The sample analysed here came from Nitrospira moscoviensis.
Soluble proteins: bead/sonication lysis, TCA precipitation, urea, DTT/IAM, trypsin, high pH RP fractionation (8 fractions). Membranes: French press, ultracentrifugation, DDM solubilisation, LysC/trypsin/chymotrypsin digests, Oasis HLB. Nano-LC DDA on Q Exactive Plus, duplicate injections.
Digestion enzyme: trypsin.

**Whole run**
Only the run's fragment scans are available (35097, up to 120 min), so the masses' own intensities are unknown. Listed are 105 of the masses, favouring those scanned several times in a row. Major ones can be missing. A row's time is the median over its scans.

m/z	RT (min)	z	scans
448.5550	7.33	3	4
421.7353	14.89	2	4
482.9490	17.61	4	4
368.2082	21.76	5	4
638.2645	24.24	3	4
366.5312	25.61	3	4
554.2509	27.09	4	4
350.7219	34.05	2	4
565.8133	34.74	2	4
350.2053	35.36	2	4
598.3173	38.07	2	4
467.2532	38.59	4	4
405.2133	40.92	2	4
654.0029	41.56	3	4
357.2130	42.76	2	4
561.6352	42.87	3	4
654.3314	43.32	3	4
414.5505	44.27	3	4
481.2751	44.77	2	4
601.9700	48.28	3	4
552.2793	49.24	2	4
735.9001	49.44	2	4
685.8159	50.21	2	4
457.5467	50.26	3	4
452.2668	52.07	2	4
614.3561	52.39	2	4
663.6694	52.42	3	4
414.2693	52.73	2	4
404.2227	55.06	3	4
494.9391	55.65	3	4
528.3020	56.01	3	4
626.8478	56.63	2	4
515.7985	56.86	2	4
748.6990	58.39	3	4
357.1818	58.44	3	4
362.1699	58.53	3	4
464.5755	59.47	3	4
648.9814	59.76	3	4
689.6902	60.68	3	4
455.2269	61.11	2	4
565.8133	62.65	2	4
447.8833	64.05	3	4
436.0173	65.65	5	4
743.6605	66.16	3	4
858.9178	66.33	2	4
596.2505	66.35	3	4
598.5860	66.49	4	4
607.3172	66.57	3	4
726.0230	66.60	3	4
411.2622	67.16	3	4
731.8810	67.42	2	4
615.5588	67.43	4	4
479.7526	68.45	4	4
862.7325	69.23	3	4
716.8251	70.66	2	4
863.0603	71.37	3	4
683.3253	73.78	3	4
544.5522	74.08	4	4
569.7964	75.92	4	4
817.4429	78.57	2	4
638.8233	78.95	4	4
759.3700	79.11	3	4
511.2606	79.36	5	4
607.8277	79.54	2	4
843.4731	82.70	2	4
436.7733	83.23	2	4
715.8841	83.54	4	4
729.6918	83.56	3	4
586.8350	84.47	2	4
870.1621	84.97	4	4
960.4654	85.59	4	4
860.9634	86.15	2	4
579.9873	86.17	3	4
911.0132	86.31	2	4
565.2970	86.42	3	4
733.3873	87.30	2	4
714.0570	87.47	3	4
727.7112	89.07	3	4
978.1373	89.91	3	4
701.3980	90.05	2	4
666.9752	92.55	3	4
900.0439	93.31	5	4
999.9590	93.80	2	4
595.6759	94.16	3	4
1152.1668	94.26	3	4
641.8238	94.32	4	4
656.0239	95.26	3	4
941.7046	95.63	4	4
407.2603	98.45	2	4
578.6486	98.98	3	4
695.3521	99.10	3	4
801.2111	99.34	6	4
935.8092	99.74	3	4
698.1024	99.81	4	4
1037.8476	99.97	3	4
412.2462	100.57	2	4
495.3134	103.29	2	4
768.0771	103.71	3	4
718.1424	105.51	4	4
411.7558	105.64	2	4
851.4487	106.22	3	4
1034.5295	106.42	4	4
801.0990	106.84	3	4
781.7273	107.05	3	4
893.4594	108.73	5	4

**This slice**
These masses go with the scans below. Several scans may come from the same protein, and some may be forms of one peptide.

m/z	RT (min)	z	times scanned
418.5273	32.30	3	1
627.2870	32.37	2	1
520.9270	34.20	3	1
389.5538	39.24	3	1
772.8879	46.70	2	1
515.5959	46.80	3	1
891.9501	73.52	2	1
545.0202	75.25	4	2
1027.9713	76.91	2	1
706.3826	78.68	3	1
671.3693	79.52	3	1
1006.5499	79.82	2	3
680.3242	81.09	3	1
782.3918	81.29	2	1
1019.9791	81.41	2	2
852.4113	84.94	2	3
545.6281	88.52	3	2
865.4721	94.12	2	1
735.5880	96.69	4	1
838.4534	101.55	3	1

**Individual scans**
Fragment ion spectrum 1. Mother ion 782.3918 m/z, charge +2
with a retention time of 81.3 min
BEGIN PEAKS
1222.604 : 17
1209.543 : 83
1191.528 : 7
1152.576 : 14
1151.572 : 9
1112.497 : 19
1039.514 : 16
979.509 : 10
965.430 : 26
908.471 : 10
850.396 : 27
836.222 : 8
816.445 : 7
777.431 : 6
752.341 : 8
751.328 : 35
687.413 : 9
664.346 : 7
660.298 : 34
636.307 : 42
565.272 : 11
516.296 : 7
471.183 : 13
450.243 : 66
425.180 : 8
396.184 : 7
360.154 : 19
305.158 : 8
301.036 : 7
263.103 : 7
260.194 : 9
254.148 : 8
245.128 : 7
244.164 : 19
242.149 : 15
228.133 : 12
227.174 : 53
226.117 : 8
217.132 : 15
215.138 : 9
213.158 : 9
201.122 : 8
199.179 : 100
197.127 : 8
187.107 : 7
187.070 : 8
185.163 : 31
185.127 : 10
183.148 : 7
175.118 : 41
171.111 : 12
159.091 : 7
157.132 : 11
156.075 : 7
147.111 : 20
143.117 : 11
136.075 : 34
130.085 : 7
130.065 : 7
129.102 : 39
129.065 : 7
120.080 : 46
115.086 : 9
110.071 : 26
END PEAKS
Fragment annotation:
F immonium	120.08
int GA	129.07
y1	175.12
int DA	187.07
a2	199.18
int PF-CO	217.13
int QP	226.12
b2	227.17
int LQ	242.15
int PF	245.13
int FD	263.10
y2-NH3	305.16
int PFD	360.15
y4	450.24
y5	565.27
y6	636.31
y12-H2O(2+)	660.30
y7	751.33
y8	850.40
y9	965.43
y10	1112.50
y11-H2O	1191.53
y11	1209.54
Candidate sequences:
#1 LLQPFDVDADGAFR (confidence 0.99)

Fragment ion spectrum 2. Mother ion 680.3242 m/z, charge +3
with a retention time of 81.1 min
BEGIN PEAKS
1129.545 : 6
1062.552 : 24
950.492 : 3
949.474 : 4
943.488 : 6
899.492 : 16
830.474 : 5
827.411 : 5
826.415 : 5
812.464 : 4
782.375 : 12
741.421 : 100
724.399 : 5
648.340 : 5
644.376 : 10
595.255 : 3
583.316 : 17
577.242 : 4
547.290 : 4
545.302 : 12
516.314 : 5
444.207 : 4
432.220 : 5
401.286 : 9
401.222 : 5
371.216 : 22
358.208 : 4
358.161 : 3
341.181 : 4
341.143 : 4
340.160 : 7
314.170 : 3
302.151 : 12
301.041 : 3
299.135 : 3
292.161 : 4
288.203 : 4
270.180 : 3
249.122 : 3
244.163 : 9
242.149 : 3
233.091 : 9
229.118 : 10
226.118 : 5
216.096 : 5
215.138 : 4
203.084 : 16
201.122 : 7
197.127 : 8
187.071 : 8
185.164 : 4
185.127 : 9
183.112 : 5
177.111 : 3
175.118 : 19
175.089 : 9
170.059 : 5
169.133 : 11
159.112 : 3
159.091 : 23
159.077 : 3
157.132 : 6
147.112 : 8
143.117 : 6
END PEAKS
Fragment annotation:
y1	175.12
b2	233.09
int LAG	242.15
y2	288.20
int DPQ	341.14
y6(2+)	371.22
y3	401.29
y4	516.31
b5-H2O	577.24
b5	595.26
y5	644.38
y12-H2O(2+)	648.34
y6-NH3	724.40
y6	741.42
y8	943.49
y10	1129.55
Candidate sequences:
#1 MTNTFMLAGESDPQDIIR (confidence 0.99)
Probable co-eluting peptide: LDELGVHFIEGGWPGANPK, 3+, precursor 679.34. Ions: y1 147.11, b2 229.12, y2 244.16, b3 358.16, y3 358.21, y6 583.32, y8 826.42

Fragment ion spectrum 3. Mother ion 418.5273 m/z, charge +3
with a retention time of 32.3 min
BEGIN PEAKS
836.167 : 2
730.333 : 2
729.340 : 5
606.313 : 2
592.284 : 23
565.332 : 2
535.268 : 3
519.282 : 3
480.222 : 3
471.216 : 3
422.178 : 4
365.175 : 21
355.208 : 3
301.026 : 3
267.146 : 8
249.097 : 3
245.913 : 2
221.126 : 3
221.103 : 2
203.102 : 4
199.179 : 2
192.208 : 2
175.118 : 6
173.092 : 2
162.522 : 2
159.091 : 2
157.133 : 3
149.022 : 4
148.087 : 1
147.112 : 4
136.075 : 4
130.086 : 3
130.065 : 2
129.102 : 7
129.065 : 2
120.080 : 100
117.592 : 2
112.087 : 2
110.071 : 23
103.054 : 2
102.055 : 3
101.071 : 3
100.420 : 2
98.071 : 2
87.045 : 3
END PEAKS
Fragment annotation:
E immonium	102.06
H immonium	110.07
R-NH3 immonium	112.09
F immonium	120.08
y1	175.12
a2	267.15
y6(2+)	365.18
y3	422.18
y8-H2O(2+)	471.22
y8(2+)	480.22
y4	535.27
y5	592.28
y6	729.34
Candidate sequences:
#1 FFTEHGIC(+57.02)SR (confidence 0.99)

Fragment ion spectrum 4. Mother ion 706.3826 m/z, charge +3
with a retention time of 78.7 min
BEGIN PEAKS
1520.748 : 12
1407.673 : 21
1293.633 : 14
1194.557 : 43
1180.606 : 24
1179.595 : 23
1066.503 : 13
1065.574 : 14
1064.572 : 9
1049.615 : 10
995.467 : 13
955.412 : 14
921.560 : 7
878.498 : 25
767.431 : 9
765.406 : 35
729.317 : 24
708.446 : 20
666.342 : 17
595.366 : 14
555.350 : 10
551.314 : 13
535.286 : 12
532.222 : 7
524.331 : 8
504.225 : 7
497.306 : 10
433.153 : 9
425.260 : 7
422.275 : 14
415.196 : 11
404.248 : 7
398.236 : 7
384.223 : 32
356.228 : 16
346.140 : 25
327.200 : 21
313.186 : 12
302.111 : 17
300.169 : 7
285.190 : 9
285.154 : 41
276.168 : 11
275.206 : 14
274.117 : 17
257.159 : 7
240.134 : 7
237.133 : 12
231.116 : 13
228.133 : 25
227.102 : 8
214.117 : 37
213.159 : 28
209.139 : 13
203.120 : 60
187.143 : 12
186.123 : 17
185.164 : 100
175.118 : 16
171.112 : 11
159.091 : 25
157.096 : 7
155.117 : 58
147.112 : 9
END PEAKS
Fragment annotation: no ion series assigned
Candidate sequences: unknown
Part of the spectrum fits: VMDWLVDEFKK, 2+, precursor 705.36. Ions: y1 147.11, b2 231.12, y2 275.21, b3 346.14, y3 422.28, b4 532.22, y5 666.34, y7 878.50, y8 1064.57

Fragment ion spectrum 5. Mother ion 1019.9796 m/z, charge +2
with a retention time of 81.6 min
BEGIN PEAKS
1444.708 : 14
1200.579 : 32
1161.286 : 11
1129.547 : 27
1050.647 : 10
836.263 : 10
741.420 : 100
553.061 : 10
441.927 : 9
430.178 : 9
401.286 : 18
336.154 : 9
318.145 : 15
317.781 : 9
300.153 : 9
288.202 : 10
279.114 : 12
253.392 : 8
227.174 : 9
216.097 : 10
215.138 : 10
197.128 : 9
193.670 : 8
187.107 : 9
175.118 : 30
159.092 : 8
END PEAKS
The same neutral mass as scan 2, at another charge. The peaks in common include scan 2's y1, y2, y3, y6 and y10.
Fragment annotation:
y1	175.12
int TN	216.10
int II	227.17
int FM	279.11
y2	288.20
y3	401.29
b4-H2O	430.18
y6	741.42
y10	1129.55
y11	1200.58
y13	1444.71
Candidate sequences:
#1 MTNTFMLAGESDPQDIIR (confidence 0.90)

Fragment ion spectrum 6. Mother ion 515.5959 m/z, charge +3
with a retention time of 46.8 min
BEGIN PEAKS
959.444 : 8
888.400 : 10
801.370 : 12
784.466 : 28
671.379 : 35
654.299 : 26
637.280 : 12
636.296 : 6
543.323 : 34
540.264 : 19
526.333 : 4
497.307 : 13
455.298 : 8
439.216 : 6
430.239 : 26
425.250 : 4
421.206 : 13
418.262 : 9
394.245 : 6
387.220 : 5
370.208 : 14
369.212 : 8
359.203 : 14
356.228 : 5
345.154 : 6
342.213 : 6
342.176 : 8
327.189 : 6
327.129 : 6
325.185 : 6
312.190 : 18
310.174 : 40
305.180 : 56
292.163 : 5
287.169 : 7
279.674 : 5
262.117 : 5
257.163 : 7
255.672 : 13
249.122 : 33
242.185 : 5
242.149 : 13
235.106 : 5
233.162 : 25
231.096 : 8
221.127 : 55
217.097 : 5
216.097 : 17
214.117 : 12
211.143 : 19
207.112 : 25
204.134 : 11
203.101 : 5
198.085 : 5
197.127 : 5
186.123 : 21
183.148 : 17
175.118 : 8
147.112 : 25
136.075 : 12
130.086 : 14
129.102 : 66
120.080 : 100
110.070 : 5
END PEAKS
Fragment annotation:
F immonium	120.08
y1-H2O	129.10
y1-NH3	130.09
Y immonium	136.08
y1	147.11
b2	242.19
y2-H2O	292.16
y2	310.17
int KNV	342.21
int NVM	345.15
b3	356.23
y3-H2O	421.21
y3	439.22
b4	455.30
y4	540.26
y5-H2O	636.30
y5-NH3	637.28
y5	654.30
y6	801.37
y7	888.40
y8	959.44
Candidate sequences:
#1 IKNVMASFNTEYK (confidence 0.99)

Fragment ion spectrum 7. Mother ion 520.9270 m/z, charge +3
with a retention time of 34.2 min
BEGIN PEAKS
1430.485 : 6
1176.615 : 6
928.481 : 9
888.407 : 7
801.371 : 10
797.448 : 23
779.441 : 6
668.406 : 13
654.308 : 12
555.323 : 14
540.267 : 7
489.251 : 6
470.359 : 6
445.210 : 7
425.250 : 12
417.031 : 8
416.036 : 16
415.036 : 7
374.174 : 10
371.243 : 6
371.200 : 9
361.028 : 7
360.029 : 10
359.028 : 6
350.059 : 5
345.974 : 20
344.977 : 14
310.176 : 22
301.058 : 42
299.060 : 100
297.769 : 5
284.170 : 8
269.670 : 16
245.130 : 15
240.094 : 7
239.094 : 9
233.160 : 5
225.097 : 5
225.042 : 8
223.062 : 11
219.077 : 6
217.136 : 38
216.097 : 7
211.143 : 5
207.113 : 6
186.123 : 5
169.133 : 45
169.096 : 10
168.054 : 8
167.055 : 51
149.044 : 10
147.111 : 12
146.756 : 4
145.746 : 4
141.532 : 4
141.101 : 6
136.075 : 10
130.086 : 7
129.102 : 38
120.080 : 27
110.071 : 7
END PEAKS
Compared with scan 6, the neutral mass is about 15.99 Da heavier. Recurring here: scan 6's y1, y2, y4, y5, y6 and y7.
Fragment annotation:
F immonium	120.08
y1-H2O	129.10
y1-NH3	130.09
Y immonium	136.08
y1	147.11
y2	310.18
y4	540.27
y5	654.31
y6	801.37
y7	888.41
Candidate sequences:
#1 IKNVM(+15.99)ASFNTEYK (confidence 0.90)
Probable co-eluting peptide: LMEIALSHK, 2+, precursor 521.29. Ions: b2 245.13, y2 284.17, y3 371.20, b3 374.17, y5 555.32, y6 668.41, y7 797.45

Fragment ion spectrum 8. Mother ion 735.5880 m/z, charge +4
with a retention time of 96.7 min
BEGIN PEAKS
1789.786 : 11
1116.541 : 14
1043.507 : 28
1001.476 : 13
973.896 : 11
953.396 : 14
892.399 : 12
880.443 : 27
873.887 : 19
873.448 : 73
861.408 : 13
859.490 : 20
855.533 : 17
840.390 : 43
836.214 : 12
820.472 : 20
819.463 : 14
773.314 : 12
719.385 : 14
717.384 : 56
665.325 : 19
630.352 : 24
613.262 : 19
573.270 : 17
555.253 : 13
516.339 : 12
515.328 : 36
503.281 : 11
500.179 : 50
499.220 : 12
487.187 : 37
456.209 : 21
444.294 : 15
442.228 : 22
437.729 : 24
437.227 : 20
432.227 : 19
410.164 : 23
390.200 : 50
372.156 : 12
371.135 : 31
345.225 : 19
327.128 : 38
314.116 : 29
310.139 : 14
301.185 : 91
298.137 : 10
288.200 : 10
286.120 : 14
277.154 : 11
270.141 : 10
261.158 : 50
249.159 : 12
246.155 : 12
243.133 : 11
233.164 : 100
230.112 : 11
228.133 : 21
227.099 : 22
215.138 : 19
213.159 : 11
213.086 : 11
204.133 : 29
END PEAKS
Fragment annotation: no ion series assigned
Candidate sequences: unassigned

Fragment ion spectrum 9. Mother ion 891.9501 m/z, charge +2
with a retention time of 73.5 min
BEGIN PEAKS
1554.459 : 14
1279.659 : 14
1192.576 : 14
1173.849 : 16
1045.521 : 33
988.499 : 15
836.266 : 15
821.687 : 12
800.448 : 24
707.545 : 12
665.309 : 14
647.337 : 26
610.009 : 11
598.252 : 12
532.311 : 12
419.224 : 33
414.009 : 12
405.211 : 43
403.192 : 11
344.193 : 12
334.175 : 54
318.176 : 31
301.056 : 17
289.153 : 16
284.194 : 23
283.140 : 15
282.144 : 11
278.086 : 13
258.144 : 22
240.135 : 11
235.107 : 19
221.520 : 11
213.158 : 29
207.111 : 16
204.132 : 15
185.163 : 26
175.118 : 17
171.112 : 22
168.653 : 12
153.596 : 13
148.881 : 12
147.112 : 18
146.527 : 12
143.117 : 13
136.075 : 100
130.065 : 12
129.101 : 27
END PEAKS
Fragment annotation:
y1-H2O	129.10
Y immonium	136.08
a2	143.12
y1	147.11
b2	171.11
y2	204.13
int YA-CO	207.11
int YA	235.11
int AVS-H2O	240.14
int AVS	258.14
y3	318.18
b3	334.18
b4	405.21
y4	419.22
y5	532.31
y6	647.34
y10	988.50
y11	1045.52
y12	1192.58
Candidate sequences:
#1 GLYAVSFGGGQVDITNGK (confidence 0.99)

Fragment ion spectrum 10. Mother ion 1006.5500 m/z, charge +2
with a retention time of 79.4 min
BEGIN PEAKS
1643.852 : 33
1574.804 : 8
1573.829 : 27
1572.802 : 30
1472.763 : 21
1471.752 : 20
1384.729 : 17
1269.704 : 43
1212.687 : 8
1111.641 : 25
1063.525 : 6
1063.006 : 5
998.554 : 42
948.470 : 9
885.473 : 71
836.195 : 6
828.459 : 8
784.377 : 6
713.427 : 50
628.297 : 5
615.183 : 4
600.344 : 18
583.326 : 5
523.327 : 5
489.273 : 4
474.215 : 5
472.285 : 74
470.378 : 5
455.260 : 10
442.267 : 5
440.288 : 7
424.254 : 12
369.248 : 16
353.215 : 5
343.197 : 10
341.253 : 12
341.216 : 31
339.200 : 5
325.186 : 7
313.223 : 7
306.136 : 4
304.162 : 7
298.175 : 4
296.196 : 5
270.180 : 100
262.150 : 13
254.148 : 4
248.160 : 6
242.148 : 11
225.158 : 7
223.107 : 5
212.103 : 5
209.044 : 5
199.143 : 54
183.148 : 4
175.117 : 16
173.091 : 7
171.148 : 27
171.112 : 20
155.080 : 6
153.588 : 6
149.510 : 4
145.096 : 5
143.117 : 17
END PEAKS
Fragment annotation:
int VA-CO	143.12
int AT-CO	145.10
int AT-H2O	155.08
int VA	171.11
a2	171.15
int AT	173.09
y1	175.12
b2	199.14
int IQ	242.15
y2	262.15
b3	270.18
int PLS	298.18
int IQP	339.20
int VAVA	341.22
a4	341.25
int AVAT	343.20
b4	369.25
b5	440.29
y4-NH3	455.26
y4	472.29
b6-H2O	523.33
y5	600.34
y6	713.43
y7	828.46
y8	885.47
y9	998.55
y10	1111.64
y11	1212.69
y12	1269.70
y13	1384.73
y14	1471.75
y14+i	1472.76
y15	1572.80
y16	1643.85
Candidate sequences:
#1 VVAVATSDGTLIGDIQPLSR (confidence 0.99)

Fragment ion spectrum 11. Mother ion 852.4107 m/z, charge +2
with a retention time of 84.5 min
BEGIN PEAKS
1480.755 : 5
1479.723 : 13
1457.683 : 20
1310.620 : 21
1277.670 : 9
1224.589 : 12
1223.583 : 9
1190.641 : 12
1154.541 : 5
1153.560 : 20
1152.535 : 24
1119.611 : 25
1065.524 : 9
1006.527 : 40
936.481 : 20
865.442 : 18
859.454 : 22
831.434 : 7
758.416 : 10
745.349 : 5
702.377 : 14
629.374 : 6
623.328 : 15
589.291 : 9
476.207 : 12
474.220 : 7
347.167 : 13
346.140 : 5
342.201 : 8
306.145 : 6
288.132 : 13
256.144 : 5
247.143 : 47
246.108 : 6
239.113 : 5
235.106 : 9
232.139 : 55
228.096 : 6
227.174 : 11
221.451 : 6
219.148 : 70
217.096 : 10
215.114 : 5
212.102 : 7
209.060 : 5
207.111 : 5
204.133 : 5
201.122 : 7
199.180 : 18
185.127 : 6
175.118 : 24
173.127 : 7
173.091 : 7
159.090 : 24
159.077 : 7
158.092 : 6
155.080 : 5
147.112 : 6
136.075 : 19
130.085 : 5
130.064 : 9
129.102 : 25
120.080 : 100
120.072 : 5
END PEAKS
Fragment annotation:
F immonium	120.08
Y immonium	136.08
y1-NH3	158.09
int SA	159.08
y1	175.12
int LI-CO	199.18
int FS-CO	207.11
y2-NH3	215.11
int FS-H2O	217.10
a2	219.15
int LI	227.17
int SAS-H2O	228.10
y2	232.14
int FS	235.11
int SAS	246.11
b2	247.14
int FSA-H2O	288.13
int FSA	306.15
y3	347.17
y4	476.21
y5	589.29
y6	702.38
y7	865.44
y8	936.48
y9	1065.52
y10	1152.54
y11	1223.58
y11+i	1224.59
y12	1310.62
y13	1457.68
Candidate sequences:
#1 FVFSASEAYLIEDGR (confidence 0.99)

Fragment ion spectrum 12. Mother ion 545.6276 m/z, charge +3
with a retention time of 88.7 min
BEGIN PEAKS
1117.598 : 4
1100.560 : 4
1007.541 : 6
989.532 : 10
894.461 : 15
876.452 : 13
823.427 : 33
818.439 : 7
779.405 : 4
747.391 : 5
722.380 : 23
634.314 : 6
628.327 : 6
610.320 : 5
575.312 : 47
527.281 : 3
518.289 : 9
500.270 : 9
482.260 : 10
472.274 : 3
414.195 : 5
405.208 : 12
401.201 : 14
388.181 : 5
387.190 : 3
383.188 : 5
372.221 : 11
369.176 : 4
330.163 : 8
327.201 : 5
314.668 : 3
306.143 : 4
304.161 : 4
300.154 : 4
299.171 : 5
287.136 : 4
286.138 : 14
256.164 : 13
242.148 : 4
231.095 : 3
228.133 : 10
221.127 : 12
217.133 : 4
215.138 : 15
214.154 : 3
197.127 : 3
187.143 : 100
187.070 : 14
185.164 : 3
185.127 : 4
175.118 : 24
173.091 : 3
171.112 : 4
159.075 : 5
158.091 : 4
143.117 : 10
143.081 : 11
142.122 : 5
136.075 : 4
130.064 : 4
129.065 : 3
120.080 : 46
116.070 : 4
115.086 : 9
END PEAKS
Fragment annotation:
F immonium	120.08
int AV-CO	143.12
y1-NH3	158.09
int DA-CO	159.08
int AV	171.11
int AT	173.09
y1	175.12
int LA	185.13
int DA	187.07
a2	187.14
b2-H2O	197.13
int QL-CO	214.15
b2	215.14
int VQ	228.13
int TE	231.10
int QL	242.15
int DAV	286.14
y2-NH3	287.14
int AVQ	299.17
int IDA	300.15
y2	304.16
int TFG	306.14
b3	330.16
b4-H2O	383.19
y3-NH3	388.18
b4	401.20
y3	405.21
int DAVQ	414.20
a5	472.27
b5-H2O	482.26
b5	500.27
y4	518.29
y5	575.31
b6-H2O	610.32
b6	628.33
y6	722.38
y7	823.43
y8-H2O	876.45
y8	894.46
y9-H2O	989.53
y9	1007.54
b11-NH3	1100.56
Candidate sequences:
#1 TIDAVQLATFGLTER (confidence 0.99)

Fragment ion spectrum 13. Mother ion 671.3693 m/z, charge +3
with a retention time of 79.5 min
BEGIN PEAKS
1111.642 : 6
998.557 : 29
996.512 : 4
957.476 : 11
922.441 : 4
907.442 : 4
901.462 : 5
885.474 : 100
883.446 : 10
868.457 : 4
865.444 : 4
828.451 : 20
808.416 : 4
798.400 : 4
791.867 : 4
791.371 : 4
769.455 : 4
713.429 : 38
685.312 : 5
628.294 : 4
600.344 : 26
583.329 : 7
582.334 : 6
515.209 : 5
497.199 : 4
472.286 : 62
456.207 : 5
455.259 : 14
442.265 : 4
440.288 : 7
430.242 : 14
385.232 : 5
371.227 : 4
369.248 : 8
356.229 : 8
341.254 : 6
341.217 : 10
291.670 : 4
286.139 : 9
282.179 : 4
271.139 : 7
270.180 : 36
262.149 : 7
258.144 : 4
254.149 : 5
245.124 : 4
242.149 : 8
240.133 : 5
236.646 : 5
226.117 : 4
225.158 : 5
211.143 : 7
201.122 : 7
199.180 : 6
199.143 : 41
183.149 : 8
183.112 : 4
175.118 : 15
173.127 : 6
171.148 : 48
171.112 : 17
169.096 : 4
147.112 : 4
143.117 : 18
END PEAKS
Same neutral mass as scan 10, in a different charge state and at about the same time. The peaks in common include scan 10's y2, y4, y5, y6, y7, y8, y9 and y10.
Fragment annotation:
int VA-CO	143.12
int VA	171.11
a2	171.15
int LS-CO	173.13
y1	175.12
int LS-H2O	183.11
int PL-CO	183.15
b2	199.14
int LS	201.12
int PL	211.14
int QP	226.12
y4(2+)	236.65
int IQ	242.15
y2-NH3	245.12
y2	262.15
b3	270.18
int IGD	286.14
y5-H2O(2+)	291.67
int VAVA	341.22
a4	341.25
b4	369.25
b5	440.29
y4-NH3	455.26
y4	472.29
y5-H2O	582.33
y5	600.34
y6	713.43
y7	828.45
b10-H2O	883.45
y8	885.47
b10	901.46
y9	998.56
y10	1111.64
Candidate sequences:
#1 VVAVATSDGTLIGDIQPLSR (confidence 0.99)

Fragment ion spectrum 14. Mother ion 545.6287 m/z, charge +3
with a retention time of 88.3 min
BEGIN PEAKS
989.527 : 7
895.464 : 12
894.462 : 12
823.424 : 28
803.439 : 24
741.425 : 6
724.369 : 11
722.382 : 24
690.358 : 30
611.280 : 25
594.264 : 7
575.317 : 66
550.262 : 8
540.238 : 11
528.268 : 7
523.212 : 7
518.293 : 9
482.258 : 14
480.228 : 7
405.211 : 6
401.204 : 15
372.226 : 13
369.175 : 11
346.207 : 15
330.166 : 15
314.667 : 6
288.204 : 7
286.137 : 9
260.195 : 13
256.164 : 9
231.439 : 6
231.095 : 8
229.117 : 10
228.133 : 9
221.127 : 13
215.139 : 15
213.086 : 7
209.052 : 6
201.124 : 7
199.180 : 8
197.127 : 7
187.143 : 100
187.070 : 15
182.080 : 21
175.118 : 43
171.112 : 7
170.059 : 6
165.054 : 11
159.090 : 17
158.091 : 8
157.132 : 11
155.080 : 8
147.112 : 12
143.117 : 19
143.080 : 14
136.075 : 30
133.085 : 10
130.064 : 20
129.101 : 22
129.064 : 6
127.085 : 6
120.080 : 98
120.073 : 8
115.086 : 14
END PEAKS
Same precursor as scan 12 and at about the same time. Recurring here: that scan's b4, y1, y3, y4, y5, y6, y7 and y8.
Fragment annotation:
F immonium	120.08
int AV-CO	143.12
y1-NH3	158.09
int AV	171.11
y1	175.12
int DA	187.07
a2	187.14
b2-H2O	197.13
int ID-CO	201.12
int TE-H2O	213.09
b2	215.14
int VQ	228.13
int ID	229.12
int TE	231.10
int DAV	286.14
b3	330.17
b4	401.20
y3	405.21
b5-H2O	482.26
y4	518.29
y5	575.32
y6	722.38
b7	741.43
y7	823.42
y8	894.46
y8+i	895.46
y9-H2O	989.53
Candidate sequences:
#1 TIDAVQLATFGLTER (confidence 0.99)

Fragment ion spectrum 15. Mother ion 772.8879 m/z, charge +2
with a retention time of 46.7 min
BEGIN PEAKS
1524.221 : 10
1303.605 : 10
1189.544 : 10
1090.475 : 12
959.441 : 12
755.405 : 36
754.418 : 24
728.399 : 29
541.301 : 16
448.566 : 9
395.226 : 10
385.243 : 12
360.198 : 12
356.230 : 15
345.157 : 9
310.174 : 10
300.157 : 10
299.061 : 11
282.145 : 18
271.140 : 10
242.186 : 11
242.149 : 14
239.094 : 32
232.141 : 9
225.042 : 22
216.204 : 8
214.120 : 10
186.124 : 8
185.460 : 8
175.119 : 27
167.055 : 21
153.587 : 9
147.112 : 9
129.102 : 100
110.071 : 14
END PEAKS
The same neutral mass as scan 6, in a different charge state and at about the same time. Recurring here: that scan's b2, b3, y1, y2 and y8.
Fragment annotation:
y1-H2O	129.10
y1	147.11
b2	242.19
y2	310.17
b3	356.23
y8	959.44
y9	1090.48
y10	1189.54
y11	1303.61
Candidate sequences:
#1 IKNVMASFNTEYK (confidence 0.99)

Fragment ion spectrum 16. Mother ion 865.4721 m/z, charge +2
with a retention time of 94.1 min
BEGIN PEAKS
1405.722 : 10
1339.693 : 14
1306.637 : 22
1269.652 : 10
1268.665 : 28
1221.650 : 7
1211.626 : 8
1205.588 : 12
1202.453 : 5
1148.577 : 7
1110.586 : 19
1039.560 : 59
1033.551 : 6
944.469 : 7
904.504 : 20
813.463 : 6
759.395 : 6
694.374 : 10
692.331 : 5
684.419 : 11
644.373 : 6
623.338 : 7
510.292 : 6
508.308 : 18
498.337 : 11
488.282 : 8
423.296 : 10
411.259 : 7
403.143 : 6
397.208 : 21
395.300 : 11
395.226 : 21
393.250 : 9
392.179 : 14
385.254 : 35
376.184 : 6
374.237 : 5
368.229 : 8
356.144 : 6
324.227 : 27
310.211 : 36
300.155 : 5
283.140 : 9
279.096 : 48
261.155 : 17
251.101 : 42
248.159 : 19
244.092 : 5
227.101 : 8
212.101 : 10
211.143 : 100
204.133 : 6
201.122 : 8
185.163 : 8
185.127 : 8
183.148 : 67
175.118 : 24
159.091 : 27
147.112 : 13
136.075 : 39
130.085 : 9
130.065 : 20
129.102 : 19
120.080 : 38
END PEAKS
Fragment annotation: no ion series assigned
Candidate sequences: none found
Part of the spectrum fits: IPLVTGDEPIADIFTK, 2+, precursor 864.97. Ions: y1 147.11, b2 211.14, y2 248.16, b3 324.23, y3 395.23, b4 423.30, y5 623.34, y6 694.37, y9 1033.55, y10 1148.58, y13 1405.72

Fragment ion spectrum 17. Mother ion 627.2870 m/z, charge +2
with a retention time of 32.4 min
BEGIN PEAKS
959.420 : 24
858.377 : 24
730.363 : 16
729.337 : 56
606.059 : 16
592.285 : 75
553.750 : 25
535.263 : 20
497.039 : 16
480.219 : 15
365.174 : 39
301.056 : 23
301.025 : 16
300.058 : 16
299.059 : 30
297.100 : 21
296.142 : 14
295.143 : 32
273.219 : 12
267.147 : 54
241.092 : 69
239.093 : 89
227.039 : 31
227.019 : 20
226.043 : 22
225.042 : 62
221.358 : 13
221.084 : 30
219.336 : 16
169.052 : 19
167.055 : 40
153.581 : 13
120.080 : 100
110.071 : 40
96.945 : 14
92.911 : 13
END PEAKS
Same neutral mass as scan 3, in a different charge state and at about the same time. The peaks in common include that scan's y4, y5, y6, y6(2+) and y8(2+).
Fragment annotation:
H immonium	110.07
F immonium	120.08
a2	267.15
b2	295.14
y6(2+)	365.17
y8(2+)	480.22
y4	535.26
y9(2+)	553.75
y5	592.29
y6	729.34
y7	858.38
y8	959.42
Candidate sequences:
#1 FFTEHGIC(+57.02)SR (confidence 0.99)

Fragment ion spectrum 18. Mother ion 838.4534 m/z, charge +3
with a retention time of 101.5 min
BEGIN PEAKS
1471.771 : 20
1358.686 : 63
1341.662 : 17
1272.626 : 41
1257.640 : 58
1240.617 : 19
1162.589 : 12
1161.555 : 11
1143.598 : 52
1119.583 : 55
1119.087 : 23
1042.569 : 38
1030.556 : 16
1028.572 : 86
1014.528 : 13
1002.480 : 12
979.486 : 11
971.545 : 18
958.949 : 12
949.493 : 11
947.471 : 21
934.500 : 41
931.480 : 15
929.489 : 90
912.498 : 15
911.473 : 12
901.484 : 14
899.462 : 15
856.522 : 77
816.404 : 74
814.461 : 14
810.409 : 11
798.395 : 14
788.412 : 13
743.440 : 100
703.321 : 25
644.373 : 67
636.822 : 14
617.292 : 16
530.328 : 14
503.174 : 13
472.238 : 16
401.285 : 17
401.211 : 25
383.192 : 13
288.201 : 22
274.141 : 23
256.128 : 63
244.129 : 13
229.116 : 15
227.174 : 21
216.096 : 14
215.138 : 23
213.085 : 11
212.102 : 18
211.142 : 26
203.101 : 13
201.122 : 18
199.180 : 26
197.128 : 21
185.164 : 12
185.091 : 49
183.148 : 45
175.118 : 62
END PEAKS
Fragment annotation:
y1	175.12
int LT-H2O	197.13
int LI-CO	199.18
a2	201.12
int LT	215.14
int TN	216.10
int LI	227.17
b2	229.12
int DK	244.13
y2	288.20
y3	401.29
b4	472.24
y4	530.33
y5	644.37
b7	703.32
y6	743.44
a8	788.41
b8-H2O	798.40
b8	816.40
y7	856.52
b9-H2O	911.47
b9	929.49
y8	971.55
y9	1028.57
b10	1042.57
y10	1143.60
y11-NH3	1240.62
y11	1257.64
y12-NH3	1341.66
y12	1358.69
y13	1471.77
Candidate sequences:
#1 LDKDSSGLILLTNDGDIVNEILR (confidence 0.99)

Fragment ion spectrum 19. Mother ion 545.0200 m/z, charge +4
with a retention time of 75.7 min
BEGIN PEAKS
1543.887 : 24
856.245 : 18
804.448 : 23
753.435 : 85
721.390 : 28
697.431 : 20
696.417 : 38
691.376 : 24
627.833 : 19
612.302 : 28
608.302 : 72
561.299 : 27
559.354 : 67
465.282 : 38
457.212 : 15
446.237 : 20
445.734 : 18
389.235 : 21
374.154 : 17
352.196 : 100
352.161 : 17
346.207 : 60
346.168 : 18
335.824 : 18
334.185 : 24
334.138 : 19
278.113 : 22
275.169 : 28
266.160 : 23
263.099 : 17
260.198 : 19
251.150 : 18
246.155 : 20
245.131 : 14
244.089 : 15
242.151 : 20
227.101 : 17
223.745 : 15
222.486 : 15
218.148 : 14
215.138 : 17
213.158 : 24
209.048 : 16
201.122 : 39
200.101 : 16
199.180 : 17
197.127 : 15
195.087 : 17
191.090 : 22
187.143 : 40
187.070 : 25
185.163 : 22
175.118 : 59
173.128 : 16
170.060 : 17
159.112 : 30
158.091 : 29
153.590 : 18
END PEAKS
Fragment annotation: no ion series assigned
Candidate sequences: no reliable match
Part of the spectrum fits: LTHIPEIVEYNIGHSIIAR, 4+, precursor 544.55. Ions: y1 175.12, b2 215.14, y2 246.16, b3 352.20, b4 465.28, y5 559.35, b6 691.38, y6 696.42, y7 753.44

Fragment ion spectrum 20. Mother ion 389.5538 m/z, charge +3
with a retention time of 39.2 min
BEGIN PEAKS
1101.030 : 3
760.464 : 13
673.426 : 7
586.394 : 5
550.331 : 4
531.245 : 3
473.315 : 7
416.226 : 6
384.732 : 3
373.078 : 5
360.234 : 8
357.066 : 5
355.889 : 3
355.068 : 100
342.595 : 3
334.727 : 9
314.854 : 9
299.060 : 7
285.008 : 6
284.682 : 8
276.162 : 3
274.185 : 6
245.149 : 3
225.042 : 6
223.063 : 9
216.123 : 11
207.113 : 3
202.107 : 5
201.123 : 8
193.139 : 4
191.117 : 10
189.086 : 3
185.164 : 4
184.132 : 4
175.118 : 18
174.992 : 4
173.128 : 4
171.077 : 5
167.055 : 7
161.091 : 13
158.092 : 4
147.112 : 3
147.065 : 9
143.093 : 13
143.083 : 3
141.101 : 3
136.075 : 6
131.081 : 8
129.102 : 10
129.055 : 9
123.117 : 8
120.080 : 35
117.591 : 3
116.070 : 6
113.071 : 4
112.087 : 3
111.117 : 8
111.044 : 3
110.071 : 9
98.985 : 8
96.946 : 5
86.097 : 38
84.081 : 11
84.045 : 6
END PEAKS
Fragment annotation:
K-NH3 immonium	84.08
L/I immonium	86.10
R-NH3 immonium	112.09
F immonium	120.08
y1-NH3	158.09
a2	161.09
b2-H2O	171.08
y1	175.12
b2	189.09
y3	360.23
y4	473.32
y5	586.39
y6	673.43
y7	760.46
Candidate sequences:
#1 TSAFSSLIGKR (confidence 0.99)

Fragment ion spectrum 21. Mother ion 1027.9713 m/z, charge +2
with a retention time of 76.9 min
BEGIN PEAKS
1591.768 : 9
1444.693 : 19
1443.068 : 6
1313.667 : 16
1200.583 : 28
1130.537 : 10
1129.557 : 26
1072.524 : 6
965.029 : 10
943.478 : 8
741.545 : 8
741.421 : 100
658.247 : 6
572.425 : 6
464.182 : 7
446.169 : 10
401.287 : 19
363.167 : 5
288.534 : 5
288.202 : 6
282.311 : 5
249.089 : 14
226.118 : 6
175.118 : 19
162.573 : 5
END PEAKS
Relative to scan 2, the neutral mass is about 15.98 Da heavier. The peaks in common include that scan's y1, y2, y3, y6, y8 and y10.
Fragment annotation:
y1	175.12
int PQ	226.12
b2	249.09
y2	288.20
int NTF	363.17
y3	401.29
b4-H2O	446.17
b4	464.18
y6	741.42
y8	943.48
y9	1072.52
y10	1129.56
y11	1200.58
y12	1313.67
y13	1444.69
y14	1591.77
Candidate sequences:
#1 M(+15.99)TNTFMLAGESDPQDIIR (confidence 0.99)

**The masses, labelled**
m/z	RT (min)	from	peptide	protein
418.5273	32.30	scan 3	FFTEHGIC(+57.02)SR	Pseudouridine synthase (A0A0K2GI77)
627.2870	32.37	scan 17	FFTEHGIC(+57.02)SR	Pseudouridine synthase (A0A0K2GI77)
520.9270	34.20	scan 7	IKNVM(+15.99)ASFNTEYK	tldD
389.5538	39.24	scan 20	TSAFSSLIGKR	tldD
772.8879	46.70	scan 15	IKNVMASFNTEYK	tldD
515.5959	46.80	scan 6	IKNVMASFNTEYK	tldD
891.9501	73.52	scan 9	GLYAVSFGGGQVDITNGK	tldD
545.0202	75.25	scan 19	unknown	-
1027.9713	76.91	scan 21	M(+15.99)TNTFMLAGESDPQDIIR	tldD
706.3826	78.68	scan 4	unknown	-
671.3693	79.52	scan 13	VVAVATSDGTLIGDIQPLSR	tldD
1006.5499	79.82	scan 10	VVAVATSDGTLIGDIQPLSR	tldD
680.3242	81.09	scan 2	MTNTFMLAGESDPQDIIR	tldD
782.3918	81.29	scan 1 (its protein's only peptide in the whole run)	LLQPFDVDADGAFR	Uncharacterized protein (A0A0K2GDB2) (rests on one peptide)
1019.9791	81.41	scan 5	MTNTFMLAGESDPQDIIR	tldD
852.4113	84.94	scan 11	FVFSASEAYLIEDGR	tldD
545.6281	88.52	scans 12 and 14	TIDAVQLATFGLTER	tldD
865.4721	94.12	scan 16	unknown	-
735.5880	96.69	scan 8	unknown	-
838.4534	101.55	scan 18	LDKDSSGLILLTNDGDIVNEILR	Pseudouridine synthase (A0A0K2GI77)

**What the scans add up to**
- Scans 2, 5, 6, 7, 9, 10, 11, 12, 13, 14, 15, 20 and 21: 7 peptides of Putative peptidase (tldD, A0A0K2GAC9). These scans cover residues 19-33, 168-200, 290-300, 375-392 and 397-429 of its 494 residues.
- Scans 3, 17 and 18: 2 peptides of Pseudouridine synthase (NITMOv2_4296, A0A0K2GI77). These scans cover residues 31-40 and 123-145 of its 257 residues.